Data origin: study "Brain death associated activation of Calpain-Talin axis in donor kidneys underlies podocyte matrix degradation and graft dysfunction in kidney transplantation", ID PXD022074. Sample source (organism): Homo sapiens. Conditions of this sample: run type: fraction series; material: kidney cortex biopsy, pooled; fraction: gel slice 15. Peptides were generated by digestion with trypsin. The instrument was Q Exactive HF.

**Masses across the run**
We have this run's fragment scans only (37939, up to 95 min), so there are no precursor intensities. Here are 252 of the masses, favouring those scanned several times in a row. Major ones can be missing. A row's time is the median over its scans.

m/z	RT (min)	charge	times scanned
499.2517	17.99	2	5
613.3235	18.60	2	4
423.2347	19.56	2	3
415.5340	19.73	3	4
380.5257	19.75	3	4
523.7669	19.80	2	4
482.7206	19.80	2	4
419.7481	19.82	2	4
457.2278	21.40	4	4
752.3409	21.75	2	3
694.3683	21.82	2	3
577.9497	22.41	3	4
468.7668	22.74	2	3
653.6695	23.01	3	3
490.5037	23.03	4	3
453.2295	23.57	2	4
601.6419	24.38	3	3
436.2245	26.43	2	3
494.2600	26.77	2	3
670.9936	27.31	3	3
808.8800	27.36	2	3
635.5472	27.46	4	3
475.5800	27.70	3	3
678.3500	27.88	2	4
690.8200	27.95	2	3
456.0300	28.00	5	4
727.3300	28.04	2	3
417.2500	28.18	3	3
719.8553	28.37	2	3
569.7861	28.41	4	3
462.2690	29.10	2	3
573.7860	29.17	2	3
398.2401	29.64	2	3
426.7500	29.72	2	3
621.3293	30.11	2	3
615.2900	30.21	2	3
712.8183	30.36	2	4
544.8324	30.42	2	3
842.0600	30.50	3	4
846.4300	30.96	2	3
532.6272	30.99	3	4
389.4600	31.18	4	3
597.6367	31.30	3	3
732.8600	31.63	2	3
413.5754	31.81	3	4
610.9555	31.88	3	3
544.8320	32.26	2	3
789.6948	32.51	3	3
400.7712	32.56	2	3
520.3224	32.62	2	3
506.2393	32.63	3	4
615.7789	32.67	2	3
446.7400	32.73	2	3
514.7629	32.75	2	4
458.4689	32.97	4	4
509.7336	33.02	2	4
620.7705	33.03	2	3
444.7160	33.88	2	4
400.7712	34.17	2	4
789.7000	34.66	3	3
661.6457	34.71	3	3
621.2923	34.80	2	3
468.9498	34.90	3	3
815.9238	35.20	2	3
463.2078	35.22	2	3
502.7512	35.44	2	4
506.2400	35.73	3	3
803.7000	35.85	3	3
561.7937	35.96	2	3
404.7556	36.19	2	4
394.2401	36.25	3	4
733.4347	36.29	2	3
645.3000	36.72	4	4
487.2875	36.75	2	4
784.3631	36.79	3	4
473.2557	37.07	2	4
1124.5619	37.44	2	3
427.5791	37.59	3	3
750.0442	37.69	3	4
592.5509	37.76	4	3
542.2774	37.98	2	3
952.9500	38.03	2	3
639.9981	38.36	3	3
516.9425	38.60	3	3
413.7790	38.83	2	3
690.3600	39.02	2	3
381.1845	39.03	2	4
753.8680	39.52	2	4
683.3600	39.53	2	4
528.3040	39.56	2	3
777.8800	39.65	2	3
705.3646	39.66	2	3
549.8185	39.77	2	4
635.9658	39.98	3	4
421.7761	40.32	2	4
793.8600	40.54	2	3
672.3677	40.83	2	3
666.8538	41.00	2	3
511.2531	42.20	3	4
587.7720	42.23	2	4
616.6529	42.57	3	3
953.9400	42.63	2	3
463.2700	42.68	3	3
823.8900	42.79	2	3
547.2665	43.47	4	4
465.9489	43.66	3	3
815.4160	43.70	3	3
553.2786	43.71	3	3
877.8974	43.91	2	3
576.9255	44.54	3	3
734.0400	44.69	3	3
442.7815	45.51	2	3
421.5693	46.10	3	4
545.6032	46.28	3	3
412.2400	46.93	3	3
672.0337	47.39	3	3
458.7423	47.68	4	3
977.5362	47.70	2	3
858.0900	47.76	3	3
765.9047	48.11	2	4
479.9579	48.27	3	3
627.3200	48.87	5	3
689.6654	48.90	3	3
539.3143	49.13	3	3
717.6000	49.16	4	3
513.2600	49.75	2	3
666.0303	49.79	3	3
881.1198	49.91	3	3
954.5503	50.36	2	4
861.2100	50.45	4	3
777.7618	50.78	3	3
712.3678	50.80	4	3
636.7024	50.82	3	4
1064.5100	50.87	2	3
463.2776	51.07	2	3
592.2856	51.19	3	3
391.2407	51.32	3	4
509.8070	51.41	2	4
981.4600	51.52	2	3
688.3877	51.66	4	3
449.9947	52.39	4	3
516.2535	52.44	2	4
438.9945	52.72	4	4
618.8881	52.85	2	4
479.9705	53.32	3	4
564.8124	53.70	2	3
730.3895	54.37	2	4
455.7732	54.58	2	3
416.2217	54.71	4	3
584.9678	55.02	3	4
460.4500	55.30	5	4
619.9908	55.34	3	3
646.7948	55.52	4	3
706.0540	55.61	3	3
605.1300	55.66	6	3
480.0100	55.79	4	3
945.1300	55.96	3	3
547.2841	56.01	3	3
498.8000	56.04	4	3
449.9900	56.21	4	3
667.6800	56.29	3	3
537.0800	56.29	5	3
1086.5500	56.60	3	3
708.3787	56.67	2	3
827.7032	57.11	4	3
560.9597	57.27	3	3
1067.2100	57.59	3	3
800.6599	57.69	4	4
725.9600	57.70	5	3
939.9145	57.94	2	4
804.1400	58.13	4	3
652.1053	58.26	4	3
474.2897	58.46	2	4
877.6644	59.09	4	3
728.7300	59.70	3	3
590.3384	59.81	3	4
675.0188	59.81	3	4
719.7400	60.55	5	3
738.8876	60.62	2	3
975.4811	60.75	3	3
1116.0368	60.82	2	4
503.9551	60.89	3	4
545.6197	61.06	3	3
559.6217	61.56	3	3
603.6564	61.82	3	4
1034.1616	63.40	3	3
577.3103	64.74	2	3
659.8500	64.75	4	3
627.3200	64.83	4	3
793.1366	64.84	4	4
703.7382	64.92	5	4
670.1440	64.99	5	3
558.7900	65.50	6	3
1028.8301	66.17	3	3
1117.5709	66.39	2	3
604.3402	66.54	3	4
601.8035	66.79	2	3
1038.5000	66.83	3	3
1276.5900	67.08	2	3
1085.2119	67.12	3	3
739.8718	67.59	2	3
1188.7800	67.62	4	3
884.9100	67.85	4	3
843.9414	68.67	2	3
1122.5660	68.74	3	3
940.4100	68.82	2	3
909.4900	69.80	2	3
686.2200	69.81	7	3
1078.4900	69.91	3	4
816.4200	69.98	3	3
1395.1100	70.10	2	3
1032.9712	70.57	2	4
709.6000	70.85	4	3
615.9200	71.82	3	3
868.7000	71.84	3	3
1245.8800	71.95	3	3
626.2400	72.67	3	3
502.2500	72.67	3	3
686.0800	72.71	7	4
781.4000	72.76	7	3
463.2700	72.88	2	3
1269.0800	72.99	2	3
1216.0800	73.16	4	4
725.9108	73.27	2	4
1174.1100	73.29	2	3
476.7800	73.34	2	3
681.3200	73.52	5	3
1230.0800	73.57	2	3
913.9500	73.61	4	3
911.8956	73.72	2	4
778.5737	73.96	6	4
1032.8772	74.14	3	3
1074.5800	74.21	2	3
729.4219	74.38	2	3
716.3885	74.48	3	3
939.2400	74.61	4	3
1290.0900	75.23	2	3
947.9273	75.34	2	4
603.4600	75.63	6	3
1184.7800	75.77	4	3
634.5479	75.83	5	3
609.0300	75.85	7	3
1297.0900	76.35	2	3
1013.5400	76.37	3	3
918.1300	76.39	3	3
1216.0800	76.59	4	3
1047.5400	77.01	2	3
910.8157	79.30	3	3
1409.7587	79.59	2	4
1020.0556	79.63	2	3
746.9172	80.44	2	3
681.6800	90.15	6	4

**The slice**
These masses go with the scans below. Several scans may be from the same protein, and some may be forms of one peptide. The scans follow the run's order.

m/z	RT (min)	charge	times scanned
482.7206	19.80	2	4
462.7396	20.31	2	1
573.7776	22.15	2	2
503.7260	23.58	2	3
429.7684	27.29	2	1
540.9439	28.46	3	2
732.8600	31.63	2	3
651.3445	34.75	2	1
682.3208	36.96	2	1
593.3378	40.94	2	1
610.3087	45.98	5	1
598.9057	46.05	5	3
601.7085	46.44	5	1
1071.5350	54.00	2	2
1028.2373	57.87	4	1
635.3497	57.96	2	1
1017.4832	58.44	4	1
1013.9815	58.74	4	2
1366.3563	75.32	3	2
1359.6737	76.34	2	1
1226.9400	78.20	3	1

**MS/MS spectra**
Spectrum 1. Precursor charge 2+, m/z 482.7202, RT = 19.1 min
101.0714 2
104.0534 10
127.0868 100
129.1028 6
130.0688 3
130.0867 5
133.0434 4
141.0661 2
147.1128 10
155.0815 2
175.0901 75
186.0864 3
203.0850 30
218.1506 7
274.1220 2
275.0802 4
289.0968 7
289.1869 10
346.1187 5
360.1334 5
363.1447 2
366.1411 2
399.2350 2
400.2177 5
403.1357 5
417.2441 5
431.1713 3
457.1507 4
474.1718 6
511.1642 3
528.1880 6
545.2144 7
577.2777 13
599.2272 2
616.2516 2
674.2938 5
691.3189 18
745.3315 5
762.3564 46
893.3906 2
Peptide call: AMANC(cam)QAAK
Confidence: 0.99
Next best: none in contention
Protein: Fructose-bisphosphate aldolase B (ALDOB, P05062)
Ions assigned: Imm-Q = 101.07; Imm-M = 104.05; y1-18 = 129.10; y1-17 = 130.09; Imm-C(cam) = 133.04; y1 = 147.11; a2 = 175.09; AN internal = 186.09; b2 = 203.09; y2 = 218.15; b3 = 274.12; NC(cam) internal = 275.08; C(cam)Q internal = 289.10; y3 = 289.19; ANC(cam) internal = 346.12; C(cam)QA internal = 360.13; y4-18 = 399.24; y4-17 = 400.22; y4 = 417.24; C(cam)QAA internal = 431.17; y5 = 577.28; y6-17 = 674.29; y6 = 691.32; y7-17 = 745.33; y7 = 762.36; y8 = 893.39

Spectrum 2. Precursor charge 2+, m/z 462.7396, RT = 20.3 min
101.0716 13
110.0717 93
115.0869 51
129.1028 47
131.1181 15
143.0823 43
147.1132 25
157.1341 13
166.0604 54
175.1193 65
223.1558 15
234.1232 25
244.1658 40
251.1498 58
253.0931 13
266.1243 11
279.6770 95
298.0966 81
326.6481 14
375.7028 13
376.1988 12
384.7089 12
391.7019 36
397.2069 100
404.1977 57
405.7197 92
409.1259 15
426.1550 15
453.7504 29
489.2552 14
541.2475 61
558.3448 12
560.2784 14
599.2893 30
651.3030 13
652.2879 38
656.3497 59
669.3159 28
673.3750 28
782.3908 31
Peptide call: AALQHC(cam)PK
Confidence: 0.99
Next best: none in contention
Protein: Alanine--glyoxylate aminotransferase (AGXT, P21549)
Ions assigned: Imm-Q = 101.07; Imm-H = 110.07; a2 = 115.09; y1-18 = 129.10; b2 = 143.08; y1 = 147.11; y2 = 244.17; y5-17^2 = 326.65; y6^2 = 391.70; y3 = 404.20; QHC(cam) internal = 426.16; y4 = 541.25; y5-17 = 652.29; y5 = 669.32; y6 = 782.39

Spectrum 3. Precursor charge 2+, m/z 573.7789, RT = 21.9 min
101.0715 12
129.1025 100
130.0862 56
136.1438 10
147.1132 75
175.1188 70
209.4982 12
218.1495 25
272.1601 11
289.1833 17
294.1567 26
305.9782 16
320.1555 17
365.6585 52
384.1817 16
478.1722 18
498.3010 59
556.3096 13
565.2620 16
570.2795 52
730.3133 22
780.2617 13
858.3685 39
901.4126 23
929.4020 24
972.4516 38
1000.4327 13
Relative to scan 1, the neutral mass is about 182.12 Da heavier. Recurring here: scan 1's y1, y2 and y3.
Peptide call: (+26)-RAMANC(cam)QAAK
Confidence: 0.75
Next best: none in contention
Protein: Fructose-bisphosphate aldolase B (ALDOB, P05062), if the peptide is right
Ions assigned: Imm-Q = 101.07; y1-18 = 129.10; y1-17 = 130.09; y1 = 147.11; y2 = 218.15; y3-17 = 272.16; y3 = 289.18; b6^2 = 365.66; p-17^2 = 565.26; b5 = 570.28; b6 = 730.31; b7 = 858.37; a8 = 901.41; b8 = 929.40; a9 = 972.45; b9 = 1000.43

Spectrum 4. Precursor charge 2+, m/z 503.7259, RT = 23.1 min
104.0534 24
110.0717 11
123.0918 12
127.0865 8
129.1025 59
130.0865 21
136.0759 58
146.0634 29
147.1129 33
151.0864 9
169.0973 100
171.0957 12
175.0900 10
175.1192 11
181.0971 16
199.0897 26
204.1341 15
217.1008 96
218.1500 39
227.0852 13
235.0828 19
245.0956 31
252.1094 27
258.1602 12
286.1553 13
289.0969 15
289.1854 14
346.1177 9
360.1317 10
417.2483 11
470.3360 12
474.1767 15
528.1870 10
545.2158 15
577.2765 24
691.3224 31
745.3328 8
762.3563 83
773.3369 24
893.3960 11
Relative to scan 1, the neutral mass is about 42.01 Da heavier. Recurring here: scan 1's y1, y2, y3, y4, y5, y6, y7 and y8. Shifted by that mass: that scan's b2 to 245.10.
Peptide call: (ac)-AMANC(cam)QAAK
Confidence: 0.85
Next best: none in contention
Protein: Fructose-bisphosphate aldolase B (ALDOB, P05062)
Ions assigned: Imm-M = 104.05; y1-18 = 129.10; y1-17 = 130.09; y1 = 147.11; a2 = 217.10; y2 = 218.15; b2-18 = 227.09; b2 = 245.10; C(cam)Q internal = 289.10; y3 = 289.19; ANC(cam) internal = 346.12; C(cam)QA internal = 360.13; y4 = 417.25; ANC(cam)Q internal = 474.18; y5 = 577.28; y6 = 691.32; y7-17 = 745.33; y7 = 762.36; y8 = 893.40

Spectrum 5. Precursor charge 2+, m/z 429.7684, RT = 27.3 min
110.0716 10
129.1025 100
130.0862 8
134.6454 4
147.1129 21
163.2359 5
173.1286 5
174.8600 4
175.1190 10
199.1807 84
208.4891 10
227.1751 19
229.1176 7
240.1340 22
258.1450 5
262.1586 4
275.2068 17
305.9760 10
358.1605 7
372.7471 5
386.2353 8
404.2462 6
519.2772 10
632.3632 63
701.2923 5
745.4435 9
Peptide call: LIIDEKK
Confidence: 0.99
Next best: none in contention
Protein: Nuclear inhibitor of protein phosphatase 1 (PPP1R8, Q12972)
Ions assigned: y1-18 = 129.10; y1-17 = 130.09; y1 = 147.11; a2 = 199.18; b2 = 227.18; ID internal = 229.12; EK-18 internal = 240.13; EK internal = 258.15; y2 = 275.21; IDE internal = 358.16; y3-18 = 386.24; y3 = 404.25; y4 = 519.28; y5 = 632.36; y6 = 745.44

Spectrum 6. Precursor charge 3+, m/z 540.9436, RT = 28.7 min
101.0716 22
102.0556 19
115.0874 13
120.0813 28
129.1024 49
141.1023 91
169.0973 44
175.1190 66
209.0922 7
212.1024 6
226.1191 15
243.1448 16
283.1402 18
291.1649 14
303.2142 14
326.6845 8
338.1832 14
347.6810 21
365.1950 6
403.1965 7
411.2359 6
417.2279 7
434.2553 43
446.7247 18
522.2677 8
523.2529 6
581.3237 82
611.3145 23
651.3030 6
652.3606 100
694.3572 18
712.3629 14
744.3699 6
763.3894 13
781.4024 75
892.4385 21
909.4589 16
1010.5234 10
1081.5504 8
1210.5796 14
Peptide call: (+26)-AANKEATQEAFMKR
Confidence: 0.90
Next best: none in contention
Protein: Fructose-bisphosphate aldolase B (ALDOB, P05062)
Ions assigned: Imm-Q = 101.07; Imm-E = 102.06; Imm-F = 120.08; a2 = 141.10; b2 = 169.10; y1 = 175.12; NK internal = 243.14; b3 = 283.14; y4^2 = 291.16; y2 = 303.21; y5^2 = 326.68; b7-18^2 = 347.68; b4 = 411.24; y3-17 = 417.23; y3 = 434.26; y7-17^2 = 446.72; b5-18 = 522.27; b5-17 = 523.25; y4 = 581.32; b6 = 611.31; y5 = 652.36; b7-18 = 694.36; b7 = 712.36; y6-18 = 763.39; y6 = 781.40; y7-17 = 892.44; y7 = 909.46; y9 = 1081.55; y10 = 1210.58

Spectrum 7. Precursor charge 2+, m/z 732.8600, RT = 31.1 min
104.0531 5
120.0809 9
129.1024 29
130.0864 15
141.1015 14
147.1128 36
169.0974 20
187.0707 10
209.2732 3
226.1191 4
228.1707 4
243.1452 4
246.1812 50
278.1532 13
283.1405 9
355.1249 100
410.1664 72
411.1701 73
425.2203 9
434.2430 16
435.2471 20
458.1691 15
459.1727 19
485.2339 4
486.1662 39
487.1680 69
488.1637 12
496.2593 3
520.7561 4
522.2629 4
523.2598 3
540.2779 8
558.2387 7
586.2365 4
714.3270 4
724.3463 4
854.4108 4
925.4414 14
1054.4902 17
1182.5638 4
Compared with scan 6, this peptide measures about 156.10 Da lighter. The peaks in common include scan 6's b2 and b3. Moved by the same mass: scan 6's y2 to 147.11 (y1 here), y3 to 278.15 (y2 here), y4 to 425.22 (y3 here), y5 to 496.26 (y4 here), y9 to 925.44 (y8 here).
Peptide call: (+26)-AANKEATQEAFMK
Confidence: 0.85
Next best: none in contention
Protein: Fructose-bisphosphate aldolase B (ALDOB, P05062)
Ions assigned: Imm-M = 104.05; Imm-F = 120.08; y1-18 = 129.10; y1-17 = 130.09; a2 = 141.10; y1 = 147.11; b2 = 169.10; y2 = 278.15; b3 = 283.14; y3 = 425.22; b9^2 = 485.23; y4 = 496.26; b10^2 = 520.76; b5-18 = 522.26; b5-17 = 523.26; b5 = 540.28; p-17^2 = 724.35; y7 = 854.41; y8 = 925.44; y9 = 1054.49

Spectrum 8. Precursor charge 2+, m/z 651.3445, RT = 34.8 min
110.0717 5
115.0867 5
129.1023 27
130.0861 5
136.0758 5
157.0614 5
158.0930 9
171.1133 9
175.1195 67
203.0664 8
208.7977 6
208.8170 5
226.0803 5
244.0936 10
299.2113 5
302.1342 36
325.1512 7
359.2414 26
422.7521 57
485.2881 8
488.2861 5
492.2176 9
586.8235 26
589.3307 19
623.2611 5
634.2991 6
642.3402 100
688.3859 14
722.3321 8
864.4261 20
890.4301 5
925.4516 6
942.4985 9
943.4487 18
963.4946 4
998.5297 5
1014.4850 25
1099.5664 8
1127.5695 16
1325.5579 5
Peptide call: ENVDRVTEALR
Confidence: 0.99
Next best: none in contention
Protein: Alanine--glyoxylate aminotransferase (AGXT, P21549)
Ions assigned: y1-17 = 158.09; y1 = 175.12; b2-18 = 226.08; b2 = 244.09; TEA internal = 302.13; b3-18 = 325.15; y3 = 359.24; y7^2 = 422.75; y4 = 488.29; y10^2 = 586.82; y5 = 589.33; p-18^2 = 642.34; b8-18 = 925.45; y8-17 = 942.50; b8 = 943.45; b9 = 1014.49; b10 = 1127.57

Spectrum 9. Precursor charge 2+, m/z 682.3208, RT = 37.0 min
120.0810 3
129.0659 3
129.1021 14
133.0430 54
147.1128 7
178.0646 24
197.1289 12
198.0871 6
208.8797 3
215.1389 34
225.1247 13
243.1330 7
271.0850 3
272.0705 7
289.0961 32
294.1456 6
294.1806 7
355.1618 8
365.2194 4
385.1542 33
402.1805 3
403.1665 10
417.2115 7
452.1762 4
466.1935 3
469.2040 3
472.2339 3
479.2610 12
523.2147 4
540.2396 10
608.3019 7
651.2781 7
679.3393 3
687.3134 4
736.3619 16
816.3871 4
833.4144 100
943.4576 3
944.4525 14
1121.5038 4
Peptide call: QC(cam)LEKEENWK
Confidence: 0.90
Next best: none in contention
Protein: Mitogen-activated protein kinase kinase kinase 19 (MAP3K19, Q56UN5)
Ions assigned: y1-18 = 129.10; Imm-C(cam) = 133.04; y1 = 147.11; LE-28 internal = 215.14; LE-18 internal = 225.12; LE internal = 243.13; b2-18 = 271.09; b2-17 = 272.07; b2 = 289.10; b3-17 = 385.15; b3 = 402.18; C(cam)LE internal = 403.17; y6^2 = 417.21; y5-18 = 687.31; y6-17 = 816.39; y6 = 833.41; y7-18 = 944.45

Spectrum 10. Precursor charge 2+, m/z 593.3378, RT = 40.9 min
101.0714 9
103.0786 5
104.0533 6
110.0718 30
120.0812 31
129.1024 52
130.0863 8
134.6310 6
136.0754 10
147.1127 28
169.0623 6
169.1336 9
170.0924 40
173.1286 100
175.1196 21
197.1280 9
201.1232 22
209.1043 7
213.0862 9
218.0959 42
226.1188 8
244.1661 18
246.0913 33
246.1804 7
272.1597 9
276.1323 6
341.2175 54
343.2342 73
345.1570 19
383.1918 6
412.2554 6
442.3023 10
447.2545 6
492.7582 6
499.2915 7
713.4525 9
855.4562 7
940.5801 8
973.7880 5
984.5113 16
Peptide call: NMVQTAVVPVK
Confidence: 0.99
Next best: none in contention
Protein: Nuclear inhibitor of protein phosphatase 1 (PPP1R8, Q12972)
Ions assigned: Imm-Q = 101.07; Imm-M = 104.05; y1-18 = 129.10; y1-17 = 130.09; y1 = 147.11; a2 = 218.10; b2 = 246.09; y2 = 246.18; TAV internal = 272.16; y3 = 343.23; b3 = 345.16; y8-18^2 = 412.26; y4 = 442.30; y7 = 713.45; y9 = 940.58

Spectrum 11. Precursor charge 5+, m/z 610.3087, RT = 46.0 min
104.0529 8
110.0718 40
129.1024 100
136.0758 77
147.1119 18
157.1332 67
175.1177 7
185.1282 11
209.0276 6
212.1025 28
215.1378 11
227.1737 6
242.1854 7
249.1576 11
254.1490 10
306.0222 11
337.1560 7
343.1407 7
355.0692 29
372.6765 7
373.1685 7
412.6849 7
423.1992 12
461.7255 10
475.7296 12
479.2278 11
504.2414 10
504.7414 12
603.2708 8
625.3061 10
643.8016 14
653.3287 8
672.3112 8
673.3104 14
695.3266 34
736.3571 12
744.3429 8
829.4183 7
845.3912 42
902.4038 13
Peptide call: unidentified

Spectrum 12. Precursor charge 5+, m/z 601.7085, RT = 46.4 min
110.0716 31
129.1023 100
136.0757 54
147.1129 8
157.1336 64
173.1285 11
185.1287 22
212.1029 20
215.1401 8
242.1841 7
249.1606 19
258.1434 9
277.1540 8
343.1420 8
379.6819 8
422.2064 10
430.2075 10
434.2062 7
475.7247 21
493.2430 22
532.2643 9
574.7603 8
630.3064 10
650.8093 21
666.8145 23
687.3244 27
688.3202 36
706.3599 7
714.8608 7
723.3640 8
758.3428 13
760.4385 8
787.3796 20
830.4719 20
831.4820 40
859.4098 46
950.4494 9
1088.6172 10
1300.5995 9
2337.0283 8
Peptide call: ALNDHHVYLEGTLLKPNMVTAGHAC(pam)TK
Confidence: 0.75
Next best: none in contention
Protein: Fructose-bisphosphate aldolase B (ALDOB, P05062), if the peptide is right
Ions assigned: Imm-H = 110.07; y1-18 = 129.10; Imm-Y = 136.08; y1 = 147.11; a2 = 157.13; b2 = 185.13; PN internal = 212.10; TL internal = 215.14; LK internal = 242.18; YL-28 internal = 249.16; YL internal = 277.15; PNM internal = 343.14; y7^2 = 379.68; y3 = 422.21; y8^2 = 430.21; y12^3 = 434.21; b8^2 = 475.72; y4 = 493.24; b9^2 = 532.26; y5 = 630.31; y12^2 = 650.81; b12-18^2 = 666.81; y6 = 687.32; b6 = 688.32; y13^2 = 714.86; b13-18^2 = 723.36; b7 = 787.38; y8 = 859.41; b8 = 950.45; y12 = 1300.60

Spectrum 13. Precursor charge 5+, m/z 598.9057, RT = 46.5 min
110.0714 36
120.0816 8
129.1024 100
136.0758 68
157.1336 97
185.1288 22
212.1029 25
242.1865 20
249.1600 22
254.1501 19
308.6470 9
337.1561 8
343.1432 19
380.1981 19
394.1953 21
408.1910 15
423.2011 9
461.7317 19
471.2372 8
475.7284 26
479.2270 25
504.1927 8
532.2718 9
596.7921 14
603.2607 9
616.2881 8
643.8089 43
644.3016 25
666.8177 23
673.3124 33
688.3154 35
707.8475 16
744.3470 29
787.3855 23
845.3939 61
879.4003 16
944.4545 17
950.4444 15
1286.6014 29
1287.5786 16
Peptide call: ALNDHHVYLEGTLLKPNMVTAGHAC(cam)TK
Confidence: 0.99
Next best: none in contention
Protein: Fructose-bisphosphate aldolase B (ALDOB, P05062)
Ions assigned: Imm-H = 110.07; y1-18 = 129.10; Imm-Y = 136.08; a2 = 157.13; b2 = 185.13; PN internal = 212.10; LK internal = 242.19; y5^2 = 308.65; y6^2 = 337.16; PNM internal = 343.14; b7^2 = 394.20; y3 = 408.19; y8^2 = 423.20; KPNM internal = 471.24; b8^2 = 475.73; y4 = 479.23; NDHH internal = 504.19; b9^2 = 532.27; b10^2 = 596.79; y5 = 616.29; y12^2 = 643.81; b12-18^2 = 666.82; y6 = 673.31; b6 = 688.32; y13^2 = 707.85; y7 = 744.35; b7 = 787.39; y8 = 845.39; y9 = 944.45; b8 = 950.44; y12 = 1286.60

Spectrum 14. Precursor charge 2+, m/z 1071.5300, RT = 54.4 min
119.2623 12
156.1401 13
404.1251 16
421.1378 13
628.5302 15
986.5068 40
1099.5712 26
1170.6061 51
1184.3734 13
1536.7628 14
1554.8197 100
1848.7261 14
Peptide call: IADQC(cam)PSSLAIQENANALAR
Confidence: 0.60
Next best: none in contention
Protein: Fructose-bisphosphate aldolase B (ALDOB, P05062), if the peptide is right
Ions assigned: DQC(cam) internal = 404.13; y9 = 986.51; y10 = 1099.57; y11 = 1170.61; y15 = 1554.82

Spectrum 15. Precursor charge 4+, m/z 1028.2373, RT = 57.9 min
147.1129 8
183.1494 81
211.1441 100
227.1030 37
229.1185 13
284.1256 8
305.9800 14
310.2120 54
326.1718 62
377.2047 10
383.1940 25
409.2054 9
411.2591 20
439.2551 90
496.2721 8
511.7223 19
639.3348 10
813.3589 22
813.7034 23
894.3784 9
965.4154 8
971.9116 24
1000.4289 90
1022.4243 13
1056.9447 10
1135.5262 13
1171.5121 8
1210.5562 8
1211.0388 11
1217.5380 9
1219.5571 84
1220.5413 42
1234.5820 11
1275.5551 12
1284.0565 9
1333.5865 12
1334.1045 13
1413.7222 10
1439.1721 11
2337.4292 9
Peptide call: YASIC(cam)QQNGLVPIVEPEVIPDGDHDLEH(cam)C(cam)QYVTEK
Confidence: 0.10
Next best: YASIC(cam)QQNGLVPIVEPEVIPDGDH(cam)DLEHC(cam)QYVTEK, probability 0.10; YASIC(cam)QQNGLVPIVEPEVIPDGD(cam)HDLEHC(cam)QYVTEK, probability 0.05; YASIC(cam)QQNGLVPIVEPEVIPDGDHD(cam)LEHC(cam)QYVTEK, probability 0.05
Same sequence; the site is what is uncertain.
Protein: Fructose-bisphosphate aldolase B (ALDOB, P05062), if the peptide is right
Ions assigned (first sequence): y1 = 147.11; LVP internal = 310.21; VEP internal = 326.17; y3 = 377.20; IPDG internal = 383.19; PIVE internal = 439.26; y5 = 639.33; y20^3 = 813.36; y14^2 = 894.38; b8 = 965.42; y16^2 = 1000.43; b9 = 1022.42; b10 = 1135.53; y20-18^2 = 1210.56; y20-17^2 = 1211.04; b11-17 = 1217.54; y20^2 = 1219.56; b11 = 1234.58; y21-17^2 = 1275.56; y21^2 = 1284.06; y22^2 = 1333.59

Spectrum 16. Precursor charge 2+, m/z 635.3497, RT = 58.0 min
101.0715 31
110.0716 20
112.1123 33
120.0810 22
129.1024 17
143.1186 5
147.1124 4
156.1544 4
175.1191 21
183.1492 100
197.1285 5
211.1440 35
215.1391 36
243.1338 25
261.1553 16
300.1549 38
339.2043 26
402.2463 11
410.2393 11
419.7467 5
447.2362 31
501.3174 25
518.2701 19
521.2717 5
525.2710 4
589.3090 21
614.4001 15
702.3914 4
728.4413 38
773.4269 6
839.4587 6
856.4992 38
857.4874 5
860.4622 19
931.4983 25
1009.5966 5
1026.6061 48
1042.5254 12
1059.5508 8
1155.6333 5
Peptide call: (+26)-ALQASALAAWGGK
Confidence: 0.75
Next best: none in contention
Protein: Fructose-bisphosphate aldolase B (ALDOB, P05062), if the peptide is right
Ions assigned: Imm-Q = 101.07; y1-18 = 129.10; y1 = 147.11; a2 = 183.15; b2 = 211.14; y3 = 261.16; b3 = 339.20; b4 = 410.24; y4 = 447.24; y5 = 518.27; y11-18^2 = 521.27; y6 = 589.31; y7 = 702.39; y8 = 773.43; y9 = 860.46; y10 = 931.50; y11-17 = 1042.53; y11 = 1059.55

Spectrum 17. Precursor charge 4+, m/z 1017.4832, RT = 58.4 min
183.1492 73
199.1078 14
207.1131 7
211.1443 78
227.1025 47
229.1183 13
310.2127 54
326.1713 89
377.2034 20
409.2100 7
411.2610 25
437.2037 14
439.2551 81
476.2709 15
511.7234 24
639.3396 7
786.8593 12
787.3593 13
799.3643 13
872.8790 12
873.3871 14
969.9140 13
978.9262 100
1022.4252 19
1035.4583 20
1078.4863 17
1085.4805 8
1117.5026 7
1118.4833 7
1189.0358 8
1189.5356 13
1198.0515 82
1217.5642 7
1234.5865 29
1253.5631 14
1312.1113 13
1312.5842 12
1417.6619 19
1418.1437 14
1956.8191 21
Peptide call: YASIC(cam)QQNGLVPIVEPEVIPDGDHDLEHC(pam)QYVTEK
Confidence: 0.40
Next best: none in contention
Protein: Fructose-bisphosphate aldolase B (ALDOB, P05062), if the peptide is right
Ions assigned: PI-28 internal = 183.15; EP-28 internal = 199.11; a2 = 207.11; PI internal = 211.14; EP internal = 227.10; VE internal = 229.12; LVP internal = 310.21; VEP internal = 326.17; y3 = 377.20; PIVE internal = 439.26; y4 = 476.27; y5 = 639.34; y12^2 = 786.86; y12^2 13C = 787.36; y14^2 = 872.88; y14^2 13C = 873.39; y16-18^2 = 969.91; y16^2 = 978.93; b9 = 1022.43; y17^2 = 1035.46; y8 = 1078.49; b10-18 = 1117.50; b10-17 = 1118.48; y20-18^2 = 1189.04; y9-18 = 1189.54; y20^2 = 1198.05; b11-17 = 1217.56; b11 = 1234.59; y21-18^2 = 1253.56; y22^2 = 1312.11; y11-18 = 1417.66; y16 = 1956.82

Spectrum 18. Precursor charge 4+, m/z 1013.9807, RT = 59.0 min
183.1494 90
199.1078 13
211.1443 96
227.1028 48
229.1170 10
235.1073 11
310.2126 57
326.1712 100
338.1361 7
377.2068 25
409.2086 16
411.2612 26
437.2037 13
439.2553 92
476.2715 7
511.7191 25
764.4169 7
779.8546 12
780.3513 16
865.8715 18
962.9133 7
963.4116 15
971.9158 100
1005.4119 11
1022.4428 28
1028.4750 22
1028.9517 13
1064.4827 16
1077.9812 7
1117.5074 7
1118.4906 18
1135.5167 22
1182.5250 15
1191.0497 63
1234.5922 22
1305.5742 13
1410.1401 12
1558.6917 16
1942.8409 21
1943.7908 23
Peptide call: YASIC(cam)QQNGLVPIVEPEVIPDGDHDLEHC(cam)QYVTEK
Confidence: 0.90
Next best: none in contention
Protein: Fructose-bisphosphate aldolase B (ALDOB, P05062)
Ions assigned: PI-28 internal = 183.15; EP-28 internal = 199.11; PI internal = 211.14; EP internal = 227.10; VE internal = 229.12; b2 = 235.11; LVP internal = 310.21; VEP internal = 326.17; y3 = 377.21; PIVE internal = 439.26; y4 = 476.27; y12^2 = 779.85; y12^2 13C = 780.35; y14^2 = 865.87; y16-18^2 = 962.91; y16-17^2 = 963.41; y16^2 = 971.92; b9-17 = 1005.41; b9 = 1022.44; y17^2 = 1028.48; y8 = 1064.48; y18^2 = 1077.98; b10-18 = 1117.51; b10-17 = 1118.49; b10 = 1135.52; y20-17^2 = 1182.53; y20^2 = 1191.05; b11 = 1234.59; y24^2 = 1410.14; y12 = 1558.69; y16 = 1942.84

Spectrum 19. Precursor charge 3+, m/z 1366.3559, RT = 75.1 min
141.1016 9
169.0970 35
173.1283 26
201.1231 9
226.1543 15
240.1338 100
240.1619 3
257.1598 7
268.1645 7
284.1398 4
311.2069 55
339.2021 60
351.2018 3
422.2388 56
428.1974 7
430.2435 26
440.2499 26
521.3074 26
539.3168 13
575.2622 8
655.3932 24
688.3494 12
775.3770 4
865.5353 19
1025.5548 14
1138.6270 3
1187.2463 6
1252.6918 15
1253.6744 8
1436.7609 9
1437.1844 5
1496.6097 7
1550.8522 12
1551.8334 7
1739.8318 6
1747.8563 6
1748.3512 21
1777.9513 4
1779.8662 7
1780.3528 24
Peptide call: TVPAAVPGIC(cam)FLSGGM(ox)SEEDATLNLNAINLC(cam)PLPKPWK
Confidence: 0.90
Next best: none in contention
Protein: Fructose-bisphosphate aldolase B (ALDOB, P05062)
Ions assigned: PA-28 internal = 141.10; PA internal = 169.10; a2 = 173.13; b2 = 201.12; PK internal = 226.15; PAA internal = 240.13; VPA internal = 268.16; PW internal = 284.14; VPAA internal = 339.20; b4-18 = 351.20; b5-18 = 422.24; PGIC(cam) internal = 428.20; y3 = 430.24; b5 = 440.25; b6-18 = 521.31; b6 = 539.32; PGIC(cam)F internal = 575.26; y5 = 655.39; PGIC(cam)FL internal = 688.35; y7 = 865.54; y8 = 1025.55; y9 = 1138.63; y10 = 1252.69; y13 = 1550.85; y15 = 1777.95; y32^2 = 1779.87; y32^2 13C = 1780.35

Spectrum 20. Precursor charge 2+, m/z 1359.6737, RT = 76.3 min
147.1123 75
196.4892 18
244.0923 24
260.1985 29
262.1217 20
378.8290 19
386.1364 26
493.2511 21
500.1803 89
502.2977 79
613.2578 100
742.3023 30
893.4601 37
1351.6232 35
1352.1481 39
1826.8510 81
Peptide call: C(pyrocam)IENLEELQSLRELDLYDNQIK
Confidence: 0.40
Next best: none in contention
Protein: Protein phosphatase 1 regulatory subunit 7 (PPP1R7, Q15435), if the peptide is right
Ions assigned: y1 = 147.11; EN internal = 244.09; y2 = 260.20; b3 = 386.14; b4 = 500.18; y4 = 502.30; b5 = 613.26; b6 = 742.30; y7 = 893.46

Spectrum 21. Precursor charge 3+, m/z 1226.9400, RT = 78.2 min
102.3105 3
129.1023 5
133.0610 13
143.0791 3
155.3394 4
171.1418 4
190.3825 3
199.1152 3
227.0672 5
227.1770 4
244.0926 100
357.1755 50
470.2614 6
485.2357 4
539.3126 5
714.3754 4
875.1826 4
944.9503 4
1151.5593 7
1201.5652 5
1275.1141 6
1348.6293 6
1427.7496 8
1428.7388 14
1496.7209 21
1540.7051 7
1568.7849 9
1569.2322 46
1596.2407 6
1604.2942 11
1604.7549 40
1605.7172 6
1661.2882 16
Peptide call: DQILAGSPEAFFVLN(deam)ADVC(cam)SDFPLSAMLEAHRR at M+1
Confidence: 0.90
Next best: none in contention
Protein: Mannose-1-phosphate guanylyltransferase regulatory subunit alpha (GMPPA, Q96IJ6)
Ions assigned: b2-17 = 227.07; b2 = 244.09; b3 = 357.18; b4 = 470.26; y4 = 539.31; y12^2 = 714.38; y16^2 = 944.95; y21^2 = 1201.57; y22^2 = 1275.11; y23^2 = 1348.63; y12 = 1427.75; y27^2 = 1540.71; y28^2 = 1569.23; y29-17^2 = 1596.24; y29^2 = 1604.75; y30^2 = 1661.29

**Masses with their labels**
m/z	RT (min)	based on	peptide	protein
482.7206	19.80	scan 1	AMANC(cam)QAAK	ALDOB
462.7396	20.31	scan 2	AALQHC(cam)PK	AGXT
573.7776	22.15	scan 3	(+26)-RAMANC(cam)QAAK (uncertain)	ALDOB, if the peptide is right
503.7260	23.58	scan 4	(ac)-AMANC(cam)QAAK	ALDOB
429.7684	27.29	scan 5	LIIDEKK	PPP1R8
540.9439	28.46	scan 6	(+26)-AANKEATQEAFMKR	ALDOB
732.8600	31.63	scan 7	(+26)-AANKEATQEAFMK	ALDOB
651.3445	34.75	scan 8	ENVDRVTEALR	AGXT
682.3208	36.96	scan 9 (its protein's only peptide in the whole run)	QC(cam)LEKEENWK	MAP3K19 (rests on one peptide)
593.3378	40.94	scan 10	NMVQTAVVPVK	PPP1R8
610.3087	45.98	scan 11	no label	-
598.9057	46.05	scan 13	ALNDHHVYLEGTLLKPNMVTAGHAC(cam)TK	ALDOB
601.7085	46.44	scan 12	ALNDHHVYLEGTLLKPNMVTAGHAC(pam)TK (uncertain)	ALDOB, if the peptide is right
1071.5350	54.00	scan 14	IADQC(cam)PSSLAIQENANALAR (uncertain)	ALDOB, if the peptide is right
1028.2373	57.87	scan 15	YASIC(cam)QQNGLVPIVEPEVIPDGDHDLEH(cam)C(cam)QYVTEK (only a guess)	ALDOB, if the peptide is right
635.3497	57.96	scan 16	(+26)-ALQASALAAWGGK (uncertain)	ALDOB, if the peptide is right
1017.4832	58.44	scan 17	YASIC(cam)QQNGLVPIVEPEVIPDGDHDLEHC(pam)QYVTEK (only a guess)	ALDOB, if the peptide is right
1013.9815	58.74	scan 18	YASIC(cam)QQNGLVPIVEPEVIPDGDHDLEHC(cam)QYVTEK	ALDOB
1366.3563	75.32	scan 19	TVPAAVPGIC(cam)FLSGGM(ox)SEEDATLNLNAINLC(cam)PLPKPWK	ALDOB
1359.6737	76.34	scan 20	C(pyrocam)IENLEELQSLRELDLYDNQIK (only a guess)	PPP1R7, if the peptide is right
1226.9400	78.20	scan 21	DQILAGSPEAFFVLN(deam)ADVC(cam)SDFPLSAMLEAHRR at M+1	GMPPA

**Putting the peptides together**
- Scans 1, 4, 6, 7, 13, 18 and 19: 6 peptides of Fructose-bisphosphate aldolase B (ALDOB, P05062). These scans cover residues 174-208, 216-242, 260-297 and 318-340 of its 364 residues. Scans 3, 12, 14, 15, 16 and 17 may belong here too.
- Scans 2 and 8: 2 peptides of Alanine--glyoxylate aminotransferase (AGXT, P21549). These scans cover residues 371-389 of its 392 residues.
- Scans 5 and 10: 2 peptides of Nuclear inhibitor of protein phosphatase 1 (PPP1R8, Q12972). These scans cover residues 41-47 and 224-234 of its 351 residues.